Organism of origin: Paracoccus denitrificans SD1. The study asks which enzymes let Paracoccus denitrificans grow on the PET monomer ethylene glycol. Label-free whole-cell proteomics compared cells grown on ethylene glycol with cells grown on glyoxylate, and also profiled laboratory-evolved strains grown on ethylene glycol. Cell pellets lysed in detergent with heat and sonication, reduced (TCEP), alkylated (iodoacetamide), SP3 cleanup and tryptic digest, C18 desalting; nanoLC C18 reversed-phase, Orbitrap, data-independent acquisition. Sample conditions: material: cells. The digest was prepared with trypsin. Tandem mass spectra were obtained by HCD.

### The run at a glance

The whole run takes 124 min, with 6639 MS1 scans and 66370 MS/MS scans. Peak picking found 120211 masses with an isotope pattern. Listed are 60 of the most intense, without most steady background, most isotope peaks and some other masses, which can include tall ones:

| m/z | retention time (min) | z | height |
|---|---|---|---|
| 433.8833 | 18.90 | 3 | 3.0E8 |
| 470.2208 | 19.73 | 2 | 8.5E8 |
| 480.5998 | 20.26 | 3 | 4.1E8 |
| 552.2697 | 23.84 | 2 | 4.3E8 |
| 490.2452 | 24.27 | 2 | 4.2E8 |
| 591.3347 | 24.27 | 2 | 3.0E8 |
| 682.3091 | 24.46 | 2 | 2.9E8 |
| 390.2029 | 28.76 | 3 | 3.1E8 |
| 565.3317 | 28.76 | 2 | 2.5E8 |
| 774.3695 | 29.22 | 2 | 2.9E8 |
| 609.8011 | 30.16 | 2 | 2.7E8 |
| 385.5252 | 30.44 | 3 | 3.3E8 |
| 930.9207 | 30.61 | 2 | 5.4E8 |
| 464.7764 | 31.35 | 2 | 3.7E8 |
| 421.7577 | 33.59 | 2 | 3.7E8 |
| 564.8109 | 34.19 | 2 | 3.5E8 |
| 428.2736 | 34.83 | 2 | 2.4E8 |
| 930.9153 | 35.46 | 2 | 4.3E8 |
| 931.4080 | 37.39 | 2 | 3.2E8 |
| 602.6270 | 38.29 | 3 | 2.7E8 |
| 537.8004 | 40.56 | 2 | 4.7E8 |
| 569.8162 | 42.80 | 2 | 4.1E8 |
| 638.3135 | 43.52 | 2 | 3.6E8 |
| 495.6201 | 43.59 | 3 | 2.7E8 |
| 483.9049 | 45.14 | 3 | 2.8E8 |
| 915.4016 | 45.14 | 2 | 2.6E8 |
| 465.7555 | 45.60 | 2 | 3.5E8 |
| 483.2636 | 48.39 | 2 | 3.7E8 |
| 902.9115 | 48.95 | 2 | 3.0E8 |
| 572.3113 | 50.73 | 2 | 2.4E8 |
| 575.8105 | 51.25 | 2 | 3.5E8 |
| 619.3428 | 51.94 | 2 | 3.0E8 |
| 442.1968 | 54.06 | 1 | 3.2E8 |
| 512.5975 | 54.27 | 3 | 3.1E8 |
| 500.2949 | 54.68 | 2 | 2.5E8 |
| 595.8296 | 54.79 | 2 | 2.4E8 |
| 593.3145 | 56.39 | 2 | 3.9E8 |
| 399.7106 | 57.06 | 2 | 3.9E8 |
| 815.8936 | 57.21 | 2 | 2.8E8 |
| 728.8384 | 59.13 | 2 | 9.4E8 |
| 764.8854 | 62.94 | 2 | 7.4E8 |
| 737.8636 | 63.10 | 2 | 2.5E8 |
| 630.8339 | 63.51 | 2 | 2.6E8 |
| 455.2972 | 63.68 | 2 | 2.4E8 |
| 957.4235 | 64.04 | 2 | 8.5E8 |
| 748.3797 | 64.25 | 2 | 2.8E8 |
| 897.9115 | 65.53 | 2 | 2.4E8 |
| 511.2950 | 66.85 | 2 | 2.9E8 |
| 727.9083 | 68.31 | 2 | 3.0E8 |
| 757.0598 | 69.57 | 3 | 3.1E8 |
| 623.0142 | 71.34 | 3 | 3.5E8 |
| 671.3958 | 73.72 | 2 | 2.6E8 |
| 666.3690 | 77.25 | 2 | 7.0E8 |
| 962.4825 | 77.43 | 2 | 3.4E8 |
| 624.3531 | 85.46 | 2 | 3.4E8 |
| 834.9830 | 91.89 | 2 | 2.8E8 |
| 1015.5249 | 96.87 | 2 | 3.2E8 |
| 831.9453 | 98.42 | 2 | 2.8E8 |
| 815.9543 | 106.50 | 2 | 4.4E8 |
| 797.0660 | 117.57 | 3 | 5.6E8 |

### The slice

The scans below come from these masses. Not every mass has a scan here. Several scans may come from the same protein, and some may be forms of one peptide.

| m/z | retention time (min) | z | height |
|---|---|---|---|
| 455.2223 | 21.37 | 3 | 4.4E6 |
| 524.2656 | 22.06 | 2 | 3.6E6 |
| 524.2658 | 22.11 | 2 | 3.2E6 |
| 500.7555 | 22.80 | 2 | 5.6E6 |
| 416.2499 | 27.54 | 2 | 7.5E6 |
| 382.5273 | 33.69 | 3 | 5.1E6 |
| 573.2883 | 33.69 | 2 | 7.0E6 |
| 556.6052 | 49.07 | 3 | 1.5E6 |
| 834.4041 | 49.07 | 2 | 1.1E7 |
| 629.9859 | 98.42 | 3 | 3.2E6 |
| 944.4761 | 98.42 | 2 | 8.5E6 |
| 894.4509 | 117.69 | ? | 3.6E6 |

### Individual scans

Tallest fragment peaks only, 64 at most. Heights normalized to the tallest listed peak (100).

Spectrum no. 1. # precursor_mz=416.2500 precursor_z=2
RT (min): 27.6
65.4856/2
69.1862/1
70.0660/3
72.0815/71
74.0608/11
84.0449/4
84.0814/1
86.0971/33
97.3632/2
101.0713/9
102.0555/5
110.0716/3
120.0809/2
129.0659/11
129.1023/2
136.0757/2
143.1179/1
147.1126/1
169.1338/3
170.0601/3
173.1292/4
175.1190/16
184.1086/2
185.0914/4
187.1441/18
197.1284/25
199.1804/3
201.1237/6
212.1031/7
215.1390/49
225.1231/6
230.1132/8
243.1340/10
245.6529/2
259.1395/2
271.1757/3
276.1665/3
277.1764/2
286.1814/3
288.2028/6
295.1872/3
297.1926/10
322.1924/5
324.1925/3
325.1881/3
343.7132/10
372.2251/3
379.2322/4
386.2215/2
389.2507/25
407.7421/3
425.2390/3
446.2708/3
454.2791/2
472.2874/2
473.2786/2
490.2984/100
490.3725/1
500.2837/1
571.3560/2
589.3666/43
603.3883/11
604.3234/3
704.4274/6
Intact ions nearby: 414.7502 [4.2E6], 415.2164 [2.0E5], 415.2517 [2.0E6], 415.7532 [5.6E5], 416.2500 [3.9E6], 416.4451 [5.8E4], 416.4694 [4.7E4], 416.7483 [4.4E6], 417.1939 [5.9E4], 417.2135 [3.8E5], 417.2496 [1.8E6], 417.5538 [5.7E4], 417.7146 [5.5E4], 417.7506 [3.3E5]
Hits:
1. EIVTTIR	0.99
Protein: Toxic anion resistance family protein (Pden_2951, A1B691)
Annotation: 175.1190 -> y1, 288.2028 -> y2, 389.2507 -> y3, 490.2984 -> y4, 245.6529 -> y4++, 589.3666 -> y5, 295.1872 -> y5++, 243.1340 -> b2, 271.1757 -> y2-NH3, 372.2251 -> y3-NH3, 472.2874 -> y4-H2O, 571.3560 -> y5-H2O, 286.1814 -> y5-H2O++, 225.1231 -> b2-H2O, 324.1925 -> b3-H2O, 425.2390 -> b4-H2O, 102.0555 -> a1, 215.1390 -> a2, 173.1292 -> int. VT-CO, 201.1237 -> int. VT, 72.0815 -> immonium V, 74.0608 -> immonium T, 84.0449 -> immonium E-H2O, 86.0971 -> immonium L/I

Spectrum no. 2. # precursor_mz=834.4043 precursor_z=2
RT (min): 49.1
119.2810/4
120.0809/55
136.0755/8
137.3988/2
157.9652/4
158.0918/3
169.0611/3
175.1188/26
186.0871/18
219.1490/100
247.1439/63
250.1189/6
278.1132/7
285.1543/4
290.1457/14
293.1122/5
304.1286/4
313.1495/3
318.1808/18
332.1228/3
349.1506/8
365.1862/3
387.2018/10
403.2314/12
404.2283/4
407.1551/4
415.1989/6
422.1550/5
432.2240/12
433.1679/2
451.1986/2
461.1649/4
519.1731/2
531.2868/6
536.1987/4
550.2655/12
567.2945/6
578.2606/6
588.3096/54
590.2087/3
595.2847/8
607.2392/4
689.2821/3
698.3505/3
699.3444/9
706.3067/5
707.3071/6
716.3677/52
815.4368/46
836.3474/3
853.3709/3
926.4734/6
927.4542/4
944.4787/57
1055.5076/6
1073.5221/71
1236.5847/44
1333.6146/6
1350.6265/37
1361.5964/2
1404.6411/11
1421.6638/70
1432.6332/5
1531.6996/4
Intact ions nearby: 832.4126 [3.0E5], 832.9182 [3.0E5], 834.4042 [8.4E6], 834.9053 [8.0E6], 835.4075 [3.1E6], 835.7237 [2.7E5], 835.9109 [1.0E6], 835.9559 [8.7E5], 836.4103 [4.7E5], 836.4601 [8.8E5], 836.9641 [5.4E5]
Hits:
1. FVANYEEVQGQIDR	0.99
Protein: Toxic anion resistance family protein (Pden_2951, A1B691)
Annotation: 175.1188 -> y1, 290.1457 -> y2, 403.2314 -> y3, 531.2868 -> y4, 588.3096 -> y5, 716.3677 -> y6, 815.4368 -> y7, 944.4787 -> y8, 1073.5221 -> y9, 1236.5847 -> y10, 1350.6265 -> y11, 1421.6638 -> y12, 247.1439 -> b2, 318.1808 -> b3, 432.2240 -> b4, 595.2847 -> b5, 853.3709 -> b7, 158.0918 -> y1-NH3, 698.3505 -> y6-H2O, 699.3444 -> y6-NH3, 926.4734 -> y8-H2O, 927.4542 -> y8-NH3, 1055.5076 -> y9-H2O, 1404.6411 -> y12-NH3, 415.1989 -> b4-NH3, 578.2606 -> b5-NH3, 707.3071 -> b6-NH3, 836.3474 -> b7-NH3, 219.1490 -> a2, 404.2283 -> a4, 567.2945 -> a5, 186.0871 -> int. AN, 250.1189 -> int. NY-CO, 278.1132 -> int. NY, 285.1543 -> int. VAN, 293.1122 -> int. YE, 349.1506 -> int. ANY, 407.1551 -> int. NYE, 422.1550 -> int. YEE, 536.1987 -> int. NYEE, 120.0809 -> immonium F, 136.0755 -> immonium Y

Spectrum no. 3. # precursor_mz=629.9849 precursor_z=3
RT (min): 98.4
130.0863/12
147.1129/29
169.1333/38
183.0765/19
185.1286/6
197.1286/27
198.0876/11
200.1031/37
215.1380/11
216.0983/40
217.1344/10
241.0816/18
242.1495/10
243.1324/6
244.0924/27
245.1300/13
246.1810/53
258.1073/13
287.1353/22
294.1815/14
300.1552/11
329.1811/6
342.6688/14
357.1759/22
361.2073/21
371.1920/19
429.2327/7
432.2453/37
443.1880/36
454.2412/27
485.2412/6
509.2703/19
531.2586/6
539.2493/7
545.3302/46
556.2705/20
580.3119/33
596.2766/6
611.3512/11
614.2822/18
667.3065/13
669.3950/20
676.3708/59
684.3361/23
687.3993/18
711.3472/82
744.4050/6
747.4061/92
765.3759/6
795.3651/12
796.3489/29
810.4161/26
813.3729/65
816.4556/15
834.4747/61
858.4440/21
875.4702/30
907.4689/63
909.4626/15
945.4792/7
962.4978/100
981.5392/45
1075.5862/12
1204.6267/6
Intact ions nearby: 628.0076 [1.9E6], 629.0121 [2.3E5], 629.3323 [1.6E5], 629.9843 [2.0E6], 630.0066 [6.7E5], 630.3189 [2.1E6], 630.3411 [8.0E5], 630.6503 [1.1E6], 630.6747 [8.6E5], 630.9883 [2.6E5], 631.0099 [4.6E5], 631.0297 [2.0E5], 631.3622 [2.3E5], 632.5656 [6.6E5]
Hits:
1. AQNELQEISQAMLADVK	0.99
Protein: Toxic anion resistance family protein (Pden_2951, A1B691)
Annotation: 147.1129 -> y1, 246.1810 -> y2, 361.2073 -> y3, 432.2453 -> y4, 545.3302 -> y5, 676.3708 -> y6, 747.4061 -> y7, 875.4702 -> y8, 962.4978 -> y9, 1075.5862 -> y10, 1204.6267 -> y11, 200.1031 -> b2, 443.1880 -> b4, 556.2705 -> b5, 684.3361 -> b6, 813.3729 -> b7, 130.0863 -> y1-NH3, 858.4440 -> y8-NH3, 429.2327 -> y8-H2O++, 945.4792 -> y9-NH3, 183.0765 -> b2-NH3, 539.2493 -> b5-NH3, 667.3065 -> b6-NH3, 795.3651 -> b7-H2O, 796.3489 -> b7-NH3, 185.1286 -> int. LA, 198.0876 -> int. SQ-H2O, 215.1380 -> int. EL-CO, 216.0983 -> int. SQ, 242.1495 -> int. LQ, 243.1324 -> int. EL, 244.0924 -> int. NE, 245.1300 -> int. ML, 258.1073 -> int. QE, 287.1353 -> int. SQA, 300.1552 -> int. LAD, 329.1811 -> int. ISQ, 357.1759 -> int. NEL, 371.1920 -> int. ELQ
Probably mixed in: KGTLSLSFFPVMAGSAFK/3 at m/z 630.01, with 294.1815 -> y2, 509.2703 -> y5, 580.3119 -> y6, 687.3993 -> b7, 711.3472 -> y7, 810.4161 -> y8, 834.4747 -> b8, 907.4689 -> y9, 981.5392 -> b9

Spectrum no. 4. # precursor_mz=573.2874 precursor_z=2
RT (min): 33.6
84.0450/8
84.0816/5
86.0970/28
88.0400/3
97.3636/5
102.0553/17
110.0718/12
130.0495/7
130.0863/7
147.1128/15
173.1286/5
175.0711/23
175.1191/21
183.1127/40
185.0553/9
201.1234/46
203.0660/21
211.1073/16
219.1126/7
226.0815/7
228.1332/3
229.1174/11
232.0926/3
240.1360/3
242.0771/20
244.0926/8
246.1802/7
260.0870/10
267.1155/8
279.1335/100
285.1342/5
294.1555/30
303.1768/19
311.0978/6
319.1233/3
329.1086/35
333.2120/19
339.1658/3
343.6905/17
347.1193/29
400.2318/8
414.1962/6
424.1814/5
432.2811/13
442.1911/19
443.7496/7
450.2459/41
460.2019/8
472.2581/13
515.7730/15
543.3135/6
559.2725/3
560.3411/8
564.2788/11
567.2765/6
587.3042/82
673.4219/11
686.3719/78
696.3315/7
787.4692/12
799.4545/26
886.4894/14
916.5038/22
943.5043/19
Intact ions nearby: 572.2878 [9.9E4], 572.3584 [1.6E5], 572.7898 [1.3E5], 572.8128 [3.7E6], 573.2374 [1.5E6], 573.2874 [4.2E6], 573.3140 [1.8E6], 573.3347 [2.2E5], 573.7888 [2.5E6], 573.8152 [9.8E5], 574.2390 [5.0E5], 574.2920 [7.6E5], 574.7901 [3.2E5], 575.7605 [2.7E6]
Hits:
1. DSGSIVHFGAR	0.99
Protein: Toxic anion resistance family protein (Pden_2951, A1B691)
Annotation: 175.1191 -> y1, 303.1768 -> y3, 450.2459 -> y4, 587.3042 -> y5, 294.1555 -> y5++, 686.3719 -> y6, 343.6905 -> y6++, 799.4545 -> y7, 400.2318 -> y7++, 886.4894 -> y8, 443.7496 -> y8++, 943.5043 -> y9, 472.2581 -> y9++, 515.7730 -> y10++, 203.0660 -> b2, 260.0870 -> b3, 347.1193 -> b4, 460.2019 -> b5, 559.2725 -> b6, 696.3315 -> b7, 185.0553 -> b2-H2O, 242.0771 -> b3-H2O, 329.1086 -> b4-H2O, 442.1911 -> b5-H2O, 88.0400 -> a1, 175.0711 -> a2, 232.0926 -> a3, 319.1233 -> a4, 564.2788 -> precursor-H2O++, 173.1286 -> int. SI-CO, 183.1127 -> int. SI-H2O, 201.1234 -> int. SI, 285.1342 -> int. HF, 86.0970 -> immonium L/I, 110.0718 -> immonium H
Probably mixed in: EVENLQVSVK/2 at m/z 572.81, with 147.1128 -> y1, 229.1174 -> b2, 246.1802 -> y2, 333.2120 -> y3, 432.2811 -> y4, 560.3411 -> y5, 673.4219 -> y6, 787.4692 -> y7, 916.5038 -> y8

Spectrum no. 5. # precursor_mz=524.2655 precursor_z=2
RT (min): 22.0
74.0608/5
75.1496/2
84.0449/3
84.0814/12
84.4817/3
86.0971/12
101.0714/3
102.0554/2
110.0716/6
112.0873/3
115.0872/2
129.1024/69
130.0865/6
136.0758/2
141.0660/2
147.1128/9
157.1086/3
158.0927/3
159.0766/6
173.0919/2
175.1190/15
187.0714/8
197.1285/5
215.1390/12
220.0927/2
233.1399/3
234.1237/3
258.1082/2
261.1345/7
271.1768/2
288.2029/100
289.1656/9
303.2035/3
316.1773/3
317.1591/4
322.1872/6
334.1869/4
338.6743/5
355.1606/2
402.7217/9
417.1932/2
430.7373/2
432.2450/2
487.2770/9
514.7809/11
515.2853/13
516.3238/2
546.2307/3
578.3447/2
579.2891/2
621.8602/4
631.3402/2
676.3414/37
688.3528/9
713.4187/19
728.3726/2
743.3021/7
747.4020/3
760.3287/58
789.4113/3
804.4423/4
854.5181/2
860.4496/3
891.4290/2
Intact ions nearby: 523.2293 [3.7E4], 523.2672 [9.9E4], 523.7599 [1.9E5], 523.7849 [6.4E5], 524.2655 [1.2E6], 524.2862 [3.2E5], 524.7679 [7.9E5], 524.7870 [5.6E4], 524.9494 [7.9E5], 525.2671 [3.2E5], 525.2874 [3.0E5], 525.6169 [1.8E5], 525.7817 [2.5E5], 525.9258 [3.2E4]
Hits:
1. RMEEVDIR	0.99
Protein: Toxic anion resistance family protein (Pden_2951, A1B691)
Annotation: 175.1190 -> y1, 288.2029 -> y2, 631.3402 -> y5, 316.1773 -> y5++, 891.4290 -> y7, 417.1932 -> b3, 546.2307 -> b4, 760.3287 -> b6, 157.1086 -> y1-H2O, 158.0927 -> y1-NH3, 271.1768 -> y2-NH3, 743.3021 -> b6-NH3, 84.0449 -> immonium E-H2O, 86.0971 -> immonium L/I, 102.0554 -> immonium E, 112.0873 -> immonium R-NH3

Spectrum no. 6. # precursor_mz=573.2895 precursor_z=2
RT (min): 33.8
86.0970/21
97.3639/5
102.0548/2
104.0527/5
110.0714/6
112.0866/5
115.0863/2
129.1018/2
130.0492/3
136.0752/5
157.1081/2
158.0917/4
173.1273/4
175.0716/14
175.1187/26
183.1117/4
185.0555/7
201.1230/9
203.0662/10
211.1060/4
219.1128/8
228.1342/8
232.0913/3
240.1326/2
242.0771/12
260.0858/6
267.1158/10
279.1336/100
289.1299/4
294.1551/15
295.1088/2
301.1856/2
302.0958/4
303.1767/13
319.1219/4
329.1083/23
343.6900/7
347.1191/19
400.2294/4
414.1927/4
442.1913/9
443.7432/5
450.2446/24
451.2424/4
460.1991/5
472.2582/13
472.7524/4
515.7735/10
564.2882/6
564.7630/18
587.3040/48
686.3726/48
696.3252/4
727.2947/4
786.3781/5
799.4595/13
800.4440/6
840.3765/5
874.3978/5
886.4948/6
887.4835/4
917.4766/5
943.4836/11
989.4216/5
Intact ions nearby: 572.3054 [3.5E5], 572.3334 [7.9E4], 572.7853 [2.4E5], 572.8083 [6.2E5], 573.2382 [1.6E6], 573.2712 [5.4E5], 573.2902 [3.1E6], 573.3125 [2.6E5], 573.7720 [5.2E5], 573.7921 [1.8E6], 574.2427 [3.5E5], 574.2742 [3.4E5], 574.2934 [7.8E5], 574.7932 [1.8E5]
Same precursor as scan 4 and at about the same time. Recurring here: that scan's y6, y6++, y7, y7++, y8, y8++, y9++ and y10++.
Hits:
1. DSGSIVHFGAR	0.99
Protein: Toxic anion resistance family protein (Pden_2951, A1B691)
Annotation: 175.1187 -> y1, 303.1767 -> y3, 450.2446 -> y4, 587.3040 -> y5, 294.1551 -> y5++, 686.3726 -> y6, 343.6900 -> y6++, 799.4595 -> y7, 400.2294 -> y7++, 886.4948 -> y8, 443.7432 -> y8++, 472.2582 -> y9++, 515.7735 -> y10++, 203.0662 -> b2, 260.0858 -> b3, 347.1191 -> b4, 460.1991 -> b5, 696.3252 -> b7, 157.1081 -> y1-H2O, 158.0917 -> y1-NH3, 185.0555 -> b2-H2O, 242.0771 -> b3-H2O, 329.1083 -> b4-H2O, 442.1913 -> b5-H2O, 175.0716 -> a2, 232.0913 -> a3, 319.1219 -> a4, 564.2882 -> precursor-H2O++, 173.1273 -> int. SI-CO, 183.1117 -> int. SI-H2O, 201.1230 -> int. SI, 86.0970 -> immonium L/I, 110.0714 -> immonium H, 112.0866 -> immonium R-NH3

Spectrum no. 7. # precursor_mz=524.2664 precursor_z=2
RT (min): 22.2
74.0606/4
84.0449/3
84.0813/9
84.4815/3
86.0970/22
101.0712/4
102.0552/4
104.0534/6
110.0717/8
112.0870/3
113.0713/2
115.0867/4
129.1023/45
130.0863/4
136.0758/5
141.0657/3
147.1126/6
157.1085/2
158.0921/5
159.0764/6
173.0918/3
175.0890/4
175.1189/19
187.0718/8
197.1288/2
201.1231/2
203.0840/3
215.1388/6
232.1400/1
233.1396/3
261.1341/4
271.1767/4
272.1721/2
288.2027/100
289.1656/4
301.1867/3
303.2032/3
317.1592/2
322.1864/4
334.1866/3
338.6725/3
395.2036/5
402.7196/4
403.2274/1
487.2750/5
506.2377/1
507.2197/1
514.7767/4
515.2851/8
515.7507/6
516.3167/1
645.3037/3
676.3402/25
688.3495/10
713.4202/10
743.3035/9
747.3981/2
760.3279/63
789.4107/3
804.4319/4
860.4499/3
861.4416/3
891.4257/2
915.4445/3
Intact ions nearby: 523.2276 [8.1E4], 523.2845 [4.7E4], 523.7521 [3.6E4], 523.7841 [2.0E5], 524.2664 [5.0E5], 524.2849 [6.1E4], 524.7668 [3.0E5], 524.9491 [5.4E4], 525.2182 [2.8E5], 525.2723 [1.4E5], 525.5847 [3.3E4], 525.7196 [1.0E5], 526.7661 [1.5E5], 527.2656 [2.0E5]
Hits:
1. RMDEIDLR	0.40
2. RMEEVDIR	0.40
Different peptides fit this precursor.
Annotation for the leading candidate: 175.1189 -> y1, 288.2027 -> y2, 403.2274 -> y3, 516.3167 -> y4, 891.4257 -> y7, 645.3037 -> b5, 760.3279 -> b6, 157.1085 -> y1-H2O, 158.0921 -> y1-NH3, 271.1767 -> y2-NH3, 743.3035 -> b6-NH3, 515.7507 -> precursor-NH3++, 84.0449 -> immonium E-H2O, 86.0970 -> immonium L/I, 102.0552 -> immonium E, 104.0534 -> immonium M, 112.0870 -> immonium R-NH3

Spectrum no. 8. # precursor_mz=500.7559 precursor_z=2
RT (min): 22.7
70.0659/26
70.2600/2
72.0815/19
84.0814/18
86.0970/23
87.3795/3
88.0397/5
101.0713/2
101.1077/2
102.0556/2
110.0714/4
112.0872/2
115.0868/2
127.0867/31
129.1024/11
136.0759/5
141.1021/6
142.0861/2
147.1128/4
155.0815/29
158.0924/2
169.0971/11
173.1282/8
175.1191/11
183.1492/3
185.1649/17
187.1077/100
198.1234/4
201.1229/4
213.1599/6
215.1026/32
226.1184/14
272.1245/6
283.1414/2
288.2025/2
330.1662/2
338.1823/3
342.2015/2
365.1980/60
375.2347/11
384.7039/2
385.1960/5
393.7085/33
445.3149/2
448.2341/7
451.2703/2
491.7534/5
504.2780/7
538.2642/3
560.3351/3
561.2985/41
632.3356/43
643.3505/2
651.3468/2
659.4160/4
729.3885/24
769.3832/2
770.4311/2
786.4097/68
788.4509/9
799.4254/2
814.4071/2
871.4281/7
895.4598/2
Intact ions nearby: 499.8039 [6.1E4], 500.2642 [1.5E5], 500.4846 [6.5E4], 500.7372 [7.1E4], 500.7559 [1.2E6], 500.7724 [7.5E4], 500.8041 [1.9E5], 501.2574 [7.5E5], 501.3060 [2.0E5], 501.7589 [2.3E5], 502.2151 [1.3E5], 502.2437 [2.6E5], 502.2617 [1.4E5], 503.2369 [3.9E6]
Hits:
1. DVGPAGESLR	0.99
Protein: Toxic anion resistance family protein (Pden_2951, A1B691)
Annotation: 175.1191 -> y1, 288.2025 -> y2, 375.2347 -> y3, 504.2780 -> y4, 561.2985 -> y5, 632.3356 -> y6, 729.3885 -> y7, 365.1980 -> y7++, 786.4097 -> y8, 393.7085 -> y8++, 215.1026 -> b2, 272.1245 -> b3, 158.0924 -> y1-NH3, 769.3832 -> y8-NH3, 384.7039 -> y8-H2O++, 385.1960 -> y8-NH3++, 88.0397 -> a1, 187.1077 -> a2, 491.7534 -> precursor-H2O++, 127.0867 -> int. GP-CO, 141.1021 -> int. PA-CO, 155.0815 -> int. GP, 169.0971 -> int. PA, 173.1282 -> int. SL-CO, 201.1229 -> int. SL, 226.1184 -> int. GPA, 283.1414 -> int. GPAG, 330.1662 -> int. ESL, 70.0659 -> immonium P, 72.0815 -> immonium V, 86.0970 -> immonium L/I, 102.0556 -> immonium E, 112.0872 -> immonium R-NH3

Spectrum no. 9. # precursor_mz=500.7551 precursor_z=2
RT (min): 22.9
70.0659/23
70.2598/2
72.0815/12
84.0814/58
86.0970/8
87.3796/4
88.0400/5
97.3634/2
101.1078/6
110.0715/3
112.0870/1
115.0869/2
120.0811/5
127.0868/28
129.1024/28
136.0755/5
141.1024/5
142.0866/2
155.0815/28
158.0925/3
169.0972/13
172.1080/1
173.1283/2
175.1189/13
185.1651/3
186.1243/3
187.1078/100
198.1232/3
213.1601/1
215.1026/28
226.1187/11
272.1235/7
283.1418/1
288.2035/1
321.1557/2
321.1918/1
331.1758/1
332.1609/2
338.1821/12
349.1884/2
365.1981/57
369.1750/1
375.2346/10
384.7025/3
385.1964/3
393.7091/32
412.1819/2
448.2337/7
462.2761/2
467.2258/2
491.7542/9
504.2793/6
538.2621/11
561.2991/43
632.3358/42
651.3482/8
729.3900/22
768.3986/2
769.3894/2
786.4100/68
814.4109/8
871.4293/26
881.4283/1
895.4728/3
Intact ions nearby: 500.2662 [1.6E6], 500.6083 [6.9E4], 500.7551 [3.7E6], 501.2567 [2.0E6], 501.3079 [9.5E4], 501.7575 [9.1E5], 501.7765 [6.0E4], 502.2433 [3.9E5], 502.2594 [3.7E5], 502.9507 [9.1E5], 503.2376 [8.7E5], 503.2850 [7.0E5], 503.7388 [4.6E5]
The same precursor as scan 8 and at about the same time. The peaks in common include scan 8's y3, y4, y5, y6, y7, y7++, y8 and y8++.
Hits:
1. DVGPAGESLR	0.99
Protein: Toxic anion resistance family protein (Pden_2951, A1B691)
Annotation: 175.1189 -> y1, 288.2035 -> y2, 375.2346 -> y3, 504.2793 -> y4, 561.2991 -> y5, 632.3358 -> y6, 729.3900 -> y7, 365.1981 -> y7++, 786.4100 -> y8, 393.7091 -> y8++, 215.1026 -> b2, 272.1235 -> b3, 369.1750 -> b4, 158.0925 -> y1-NH3, 768.3986 -> y8-H2O, 769.3894 -> y8-NH3, 384.7025 -> y8-H2O++, 385.1964 -> y8-NH3++, 88.0400 -> a1, 187.1078 -> a2, 491.7542 -> precursor-H2O++, 127.0868 -> int. GP-CO, 141.1024 -> int. PA-CO, 155.0815 -> int. GP, 169.0972 -> int. PA, 226.1187 -> int. GPA, 283.1418 -> int. GPAG, 70.0659 -> immonium P, 72.0815 -> immonium V, 86.0970 -> immonium L/I, 112.0870 -> immonium R-NH3

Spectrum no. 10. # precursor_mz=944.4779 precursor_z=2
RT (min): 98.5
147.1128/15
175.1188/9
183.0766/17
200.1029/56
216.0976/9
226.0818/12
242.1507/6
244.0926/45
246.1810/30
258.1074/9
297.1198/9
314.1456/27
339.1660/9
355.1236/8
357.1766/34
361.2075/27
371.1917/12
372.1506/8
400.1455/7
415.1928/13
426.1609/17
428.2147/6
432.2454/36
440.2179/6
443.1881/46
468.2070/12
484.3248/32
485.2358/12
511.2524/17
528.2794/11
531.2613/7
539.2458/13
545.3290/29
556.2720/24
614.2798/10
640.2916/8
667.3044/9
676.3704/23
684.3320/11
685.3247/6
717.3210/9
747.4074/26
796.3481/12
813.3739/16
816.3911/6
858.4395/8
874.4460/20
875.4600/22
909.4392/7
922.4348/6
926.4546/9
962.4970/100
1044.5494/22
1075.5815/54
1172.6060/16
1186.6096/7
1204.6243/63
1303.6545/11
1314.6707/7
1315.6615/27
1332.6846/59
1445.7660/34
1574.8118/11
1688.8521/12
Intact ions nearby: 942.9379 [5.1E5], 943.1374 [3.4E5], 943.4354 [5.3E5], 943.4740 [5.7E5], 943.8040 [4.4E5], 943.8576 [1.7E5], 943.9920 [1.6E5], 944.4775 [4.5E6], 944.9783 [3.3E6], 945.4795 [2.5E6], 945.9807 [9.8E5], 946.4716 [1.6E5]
Same neutral mass as scan 3, in a different charge state and at about the same time. The peaks in common include scan 3's y4, y5, y6, y7, y8, y9, y10 and y11.
Hits:
1. AQNELQEISQAMLADVK	0.99
Protein: Toxic anion resistance family protein (Pden_2951, A1B691)
Annotation: 147.1128 -> y1, 246.1810 -> y2, 361.2075 -> y3, 432.2454 -> y4, 545.3290 -> y5, 676.3704 -> y6, 747.4074 -> y7, 875.4600 -> y8, 962.4970 -> y9, 1075.5815 -> y10, 1204.6243 -> y11, 1332.6846 -> y12, 1445.7660 -> y13, 1574.8118 -> y14, 1688.8521 -> y15, 200.1029 -> b2, 314.1456 -> b3, 443.1881 -> b4, 556.2720 -> b5, 684.3320 -> b6, 813.3739 -> b7, 926.4546 -> b8, 858.4395 -> y8-NH3, 1186.6096 -> y11-H2O, 1314.6707 -> y12-H2O, 1315.6615 -> y12-NH3, 183.0766 -> b2-NH3, 297.1198 -> b3-NH3, 426.1609 -> b4-NH3, 539.2458 -> b5-NH3, 667.3044 -> b6-NH3, 796.3481 -> b7-NH3, 909.4392 -> b8-NH3, 415.1928 -> a4, 528.2794 -> a5, 216.0976 -> int. SQ, 226.0818 -> int. NE-H2O, 242.1507 -> int. LQ, 244.0926 -> int. NE, 258.1074 -> int. QE, 339.1660 -> int. NEL-H2O, 357.1766 -> int. NEL, 371.1917 -> int. ELQ, 372.1506 -> int. QNE, 485.2358 -> int. QNEL

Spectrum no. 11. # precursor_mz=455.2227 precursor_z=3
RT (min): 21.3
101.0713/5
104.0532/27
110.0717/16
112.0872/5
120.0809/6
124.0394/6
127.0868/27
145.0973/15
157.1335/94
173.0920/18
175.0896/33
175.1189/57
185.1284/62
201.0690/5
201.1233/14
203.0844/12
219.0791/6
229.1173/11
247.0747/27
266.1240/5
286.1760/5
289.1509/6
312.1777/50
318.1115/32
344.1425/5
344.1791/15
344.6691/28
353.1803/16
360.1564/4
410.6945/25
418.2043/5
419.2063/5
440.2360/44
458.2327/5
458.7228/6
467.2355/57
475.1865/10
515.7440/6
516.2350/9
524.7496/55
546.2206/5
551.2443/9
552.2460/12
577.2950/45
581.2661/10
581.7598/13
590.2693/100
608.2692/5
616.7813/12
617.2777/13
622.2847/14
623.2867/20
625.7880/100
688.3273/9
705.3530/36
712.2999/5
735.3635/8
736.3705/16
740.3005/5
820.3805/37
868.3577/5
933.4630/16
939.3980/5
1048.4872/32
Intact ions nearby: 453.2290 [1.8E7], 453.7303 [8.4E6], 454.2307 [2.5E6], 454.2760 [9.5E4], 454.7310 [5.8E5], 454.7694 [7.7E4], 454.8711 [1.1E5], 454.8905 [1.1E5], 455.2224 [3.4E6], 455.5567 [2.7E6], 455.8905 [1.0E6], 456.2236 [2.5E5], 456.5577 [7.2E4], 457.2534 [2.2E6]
Hits:
1. IAMDLDQHQHR	0.99
Protein: Toxic anion resistance family protein (Pden_2951, A1B691)
Annotation: 175.1189 -> y1, 312.1777 -> y2, 440.2360 -> y3, 577.2950 -> y4, 289.1509 -> y4++, 705.3530 -> y5, 353.1803 -> y5++, 820.3805 -> y6, 410.6945 -> y6++, 933.4630 -> y7, 467.2355 -> y7++, 1048.4872 -> y8, 524.7496 -> y8++, 590.2693 -> y9++, 625.7880 -> y10++, 185.1284 -> b2, 688.3273 -> y5-NH3, 344.6691 -> y5-NH3++, 458.2327 -> y7-H2O++, 458.7228 -> y7-NH3++, 515.7440 -> y8-H2O++, 516.2350 -> y8-NH3++, 581.2661 -> y9-H2O++, 581.7598 -> y9-NH3++, 616.7813 -> y10-H2O++, 617.2777 -> y10-NH3++, 157.1335 -> a2, 175.0896 -> int. AM-CO, 201.1233 -> int. DL-CO, 203.0844 -> int. AM, 219.0791 -> int. MD-CO, 229.1173 -> int. DL, 247.0747 -> int. MD, 266.1240 -> int. QH, 318.1115 -> int. AMD, 344.1425 -> int. DLD, 360.1564 -> int. MDL, 475.1865 -> int. MDLD, 101.0713 -> immonium Q, 104.0532 -> immonium M, 110.0717 -> immonium H, 112.0872 -> immonium R-NH3

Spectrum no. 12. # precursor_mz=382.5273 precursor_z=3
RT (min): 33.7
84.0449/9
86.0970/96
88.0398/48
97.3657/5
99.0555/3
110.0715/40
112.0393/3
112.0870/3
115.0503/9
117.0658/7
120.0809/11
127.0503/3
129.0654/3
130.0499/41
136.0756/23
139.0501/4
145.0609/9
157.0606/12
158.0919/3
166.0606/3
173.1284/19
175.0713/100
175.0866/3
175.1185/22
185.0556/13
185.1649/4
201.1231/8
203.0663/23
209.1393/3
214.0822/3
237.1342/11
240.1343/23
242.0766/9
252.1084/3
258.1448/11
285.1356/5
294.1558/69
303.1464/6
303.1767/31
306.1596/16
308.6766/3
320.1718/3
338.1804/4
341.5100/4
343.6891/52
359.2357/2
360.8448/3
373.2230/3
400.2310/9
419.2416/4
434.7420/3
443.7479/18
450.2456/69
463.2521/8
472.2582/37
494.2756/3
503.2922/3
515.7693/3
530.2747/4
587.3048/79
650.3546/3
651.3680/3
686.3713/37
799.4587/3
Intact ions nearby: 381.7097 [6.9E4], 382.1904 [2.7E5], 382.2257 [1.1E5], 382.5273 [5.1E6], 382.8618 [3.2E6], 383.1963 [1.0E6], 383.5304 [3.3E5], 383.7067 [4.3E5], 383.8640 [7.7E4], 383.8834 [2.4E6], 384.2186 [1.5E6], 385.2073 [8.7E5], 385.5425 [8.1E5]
Same neutral mass as scan 4, at another charge and at about the same time. Recurring here: scan 4's y5++, y6, y6++, y7, y7++, y8++, y9++ and y10++.
Hits:
1. DSGSIVHFGAR	0.99
Protein: Toxic anion resistance family protein (Pden_2951, A1B691)
Annotation: 175.1185 -> y1, 303.1767 -> y3, 450.2456 -> y4, 587.3048 -> y5, 294.1558 -> y5++, 686.3713 -> y6, 343.6891 -> y6++, 799.4587 -> y7, 400.2310 -> y7++, 443.7479 -> y8++, 472.2582 -> y9++, 515.7693 -> y10++, 203.0663 -> b2, 158.0919 -> y1-NH3, 434.7420 -> y8-H2O++, 463.2521 -> y9-H2O++, 185.0556 -> b2-H2O, 242.0766 -> b3-H2O, 88.0398 -> a1, 175.0713 -> a2, 117.0658 -> int. SG-CO, 127.0503 -> int. SG-H2O, 129.0654 -> int. GA, 145.0609 -> int. SG, 173.1284 -> int. SI-CO, 201.1231 -> int. SI, 209.1393 -> int. VH-CO, 237.1342 -> int. VH, 240.1343 -> int. GSI-H2O, 258.1448 -> int. GSI, 285.1356 -> int. HF, 86.0970 -> immonium L/I, 110.0715 -> immonium H, 112.0870 -> immonium R-NH3, 120.0809 -> immonium F

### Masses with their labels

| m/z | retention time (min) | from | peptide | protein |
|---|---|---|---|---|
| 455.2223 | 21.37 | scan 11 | IAMDLDQHQHR | Toxic anion resistance family protein (A1B691) |
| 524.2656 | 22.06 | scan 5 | RMEEVDIR | Toxic anion resistance family protein (A1B691) |
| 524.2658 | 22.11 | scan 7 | RMDEIDLR (only a guess) | - |
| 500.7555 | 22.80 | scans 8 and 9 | DVGPAGESLR | Toxic anion resistance family protein (A1B691) |
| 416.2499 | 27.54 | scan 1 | EIVTTIR | Toxic anion resistance family protein (A1B691) |
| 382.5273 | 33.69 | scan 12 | DSGSIVHFGAR | Toxic anion resistance family protein (A1B691) |
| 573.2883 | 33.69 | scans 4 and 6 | DSGSIVHFGAR | Toxic anion resistance family protein (A1B691) |
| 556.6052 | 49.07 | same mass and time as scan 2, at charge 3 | FVANYEEVQGQIDR | Toxic anion resistance family protein (A1B691) |
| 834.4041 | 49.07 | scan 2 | FVANYEEVQGQIDR | Toxic anion resistance family protein (A1B691) |
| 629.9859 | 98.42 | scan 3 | AQNELQEISQAMLADVK | Toxic anion resistance family protein (A1B691) |
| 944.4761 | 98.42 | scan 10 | AQNELQEISQAMLADVK | Toxic anion resistance family protein (A1B691) |
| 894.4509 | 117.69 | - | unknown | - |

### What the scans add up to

- Scans 1, 2, 3, 4, 5, 6, 8, 9, 10, 11 and 12: 7 peptides of Toxic anion resistance family protein (Pden_2951, A1B691). These scans cover residues 54-89, 92-108 and 137-161 of its 397 residues.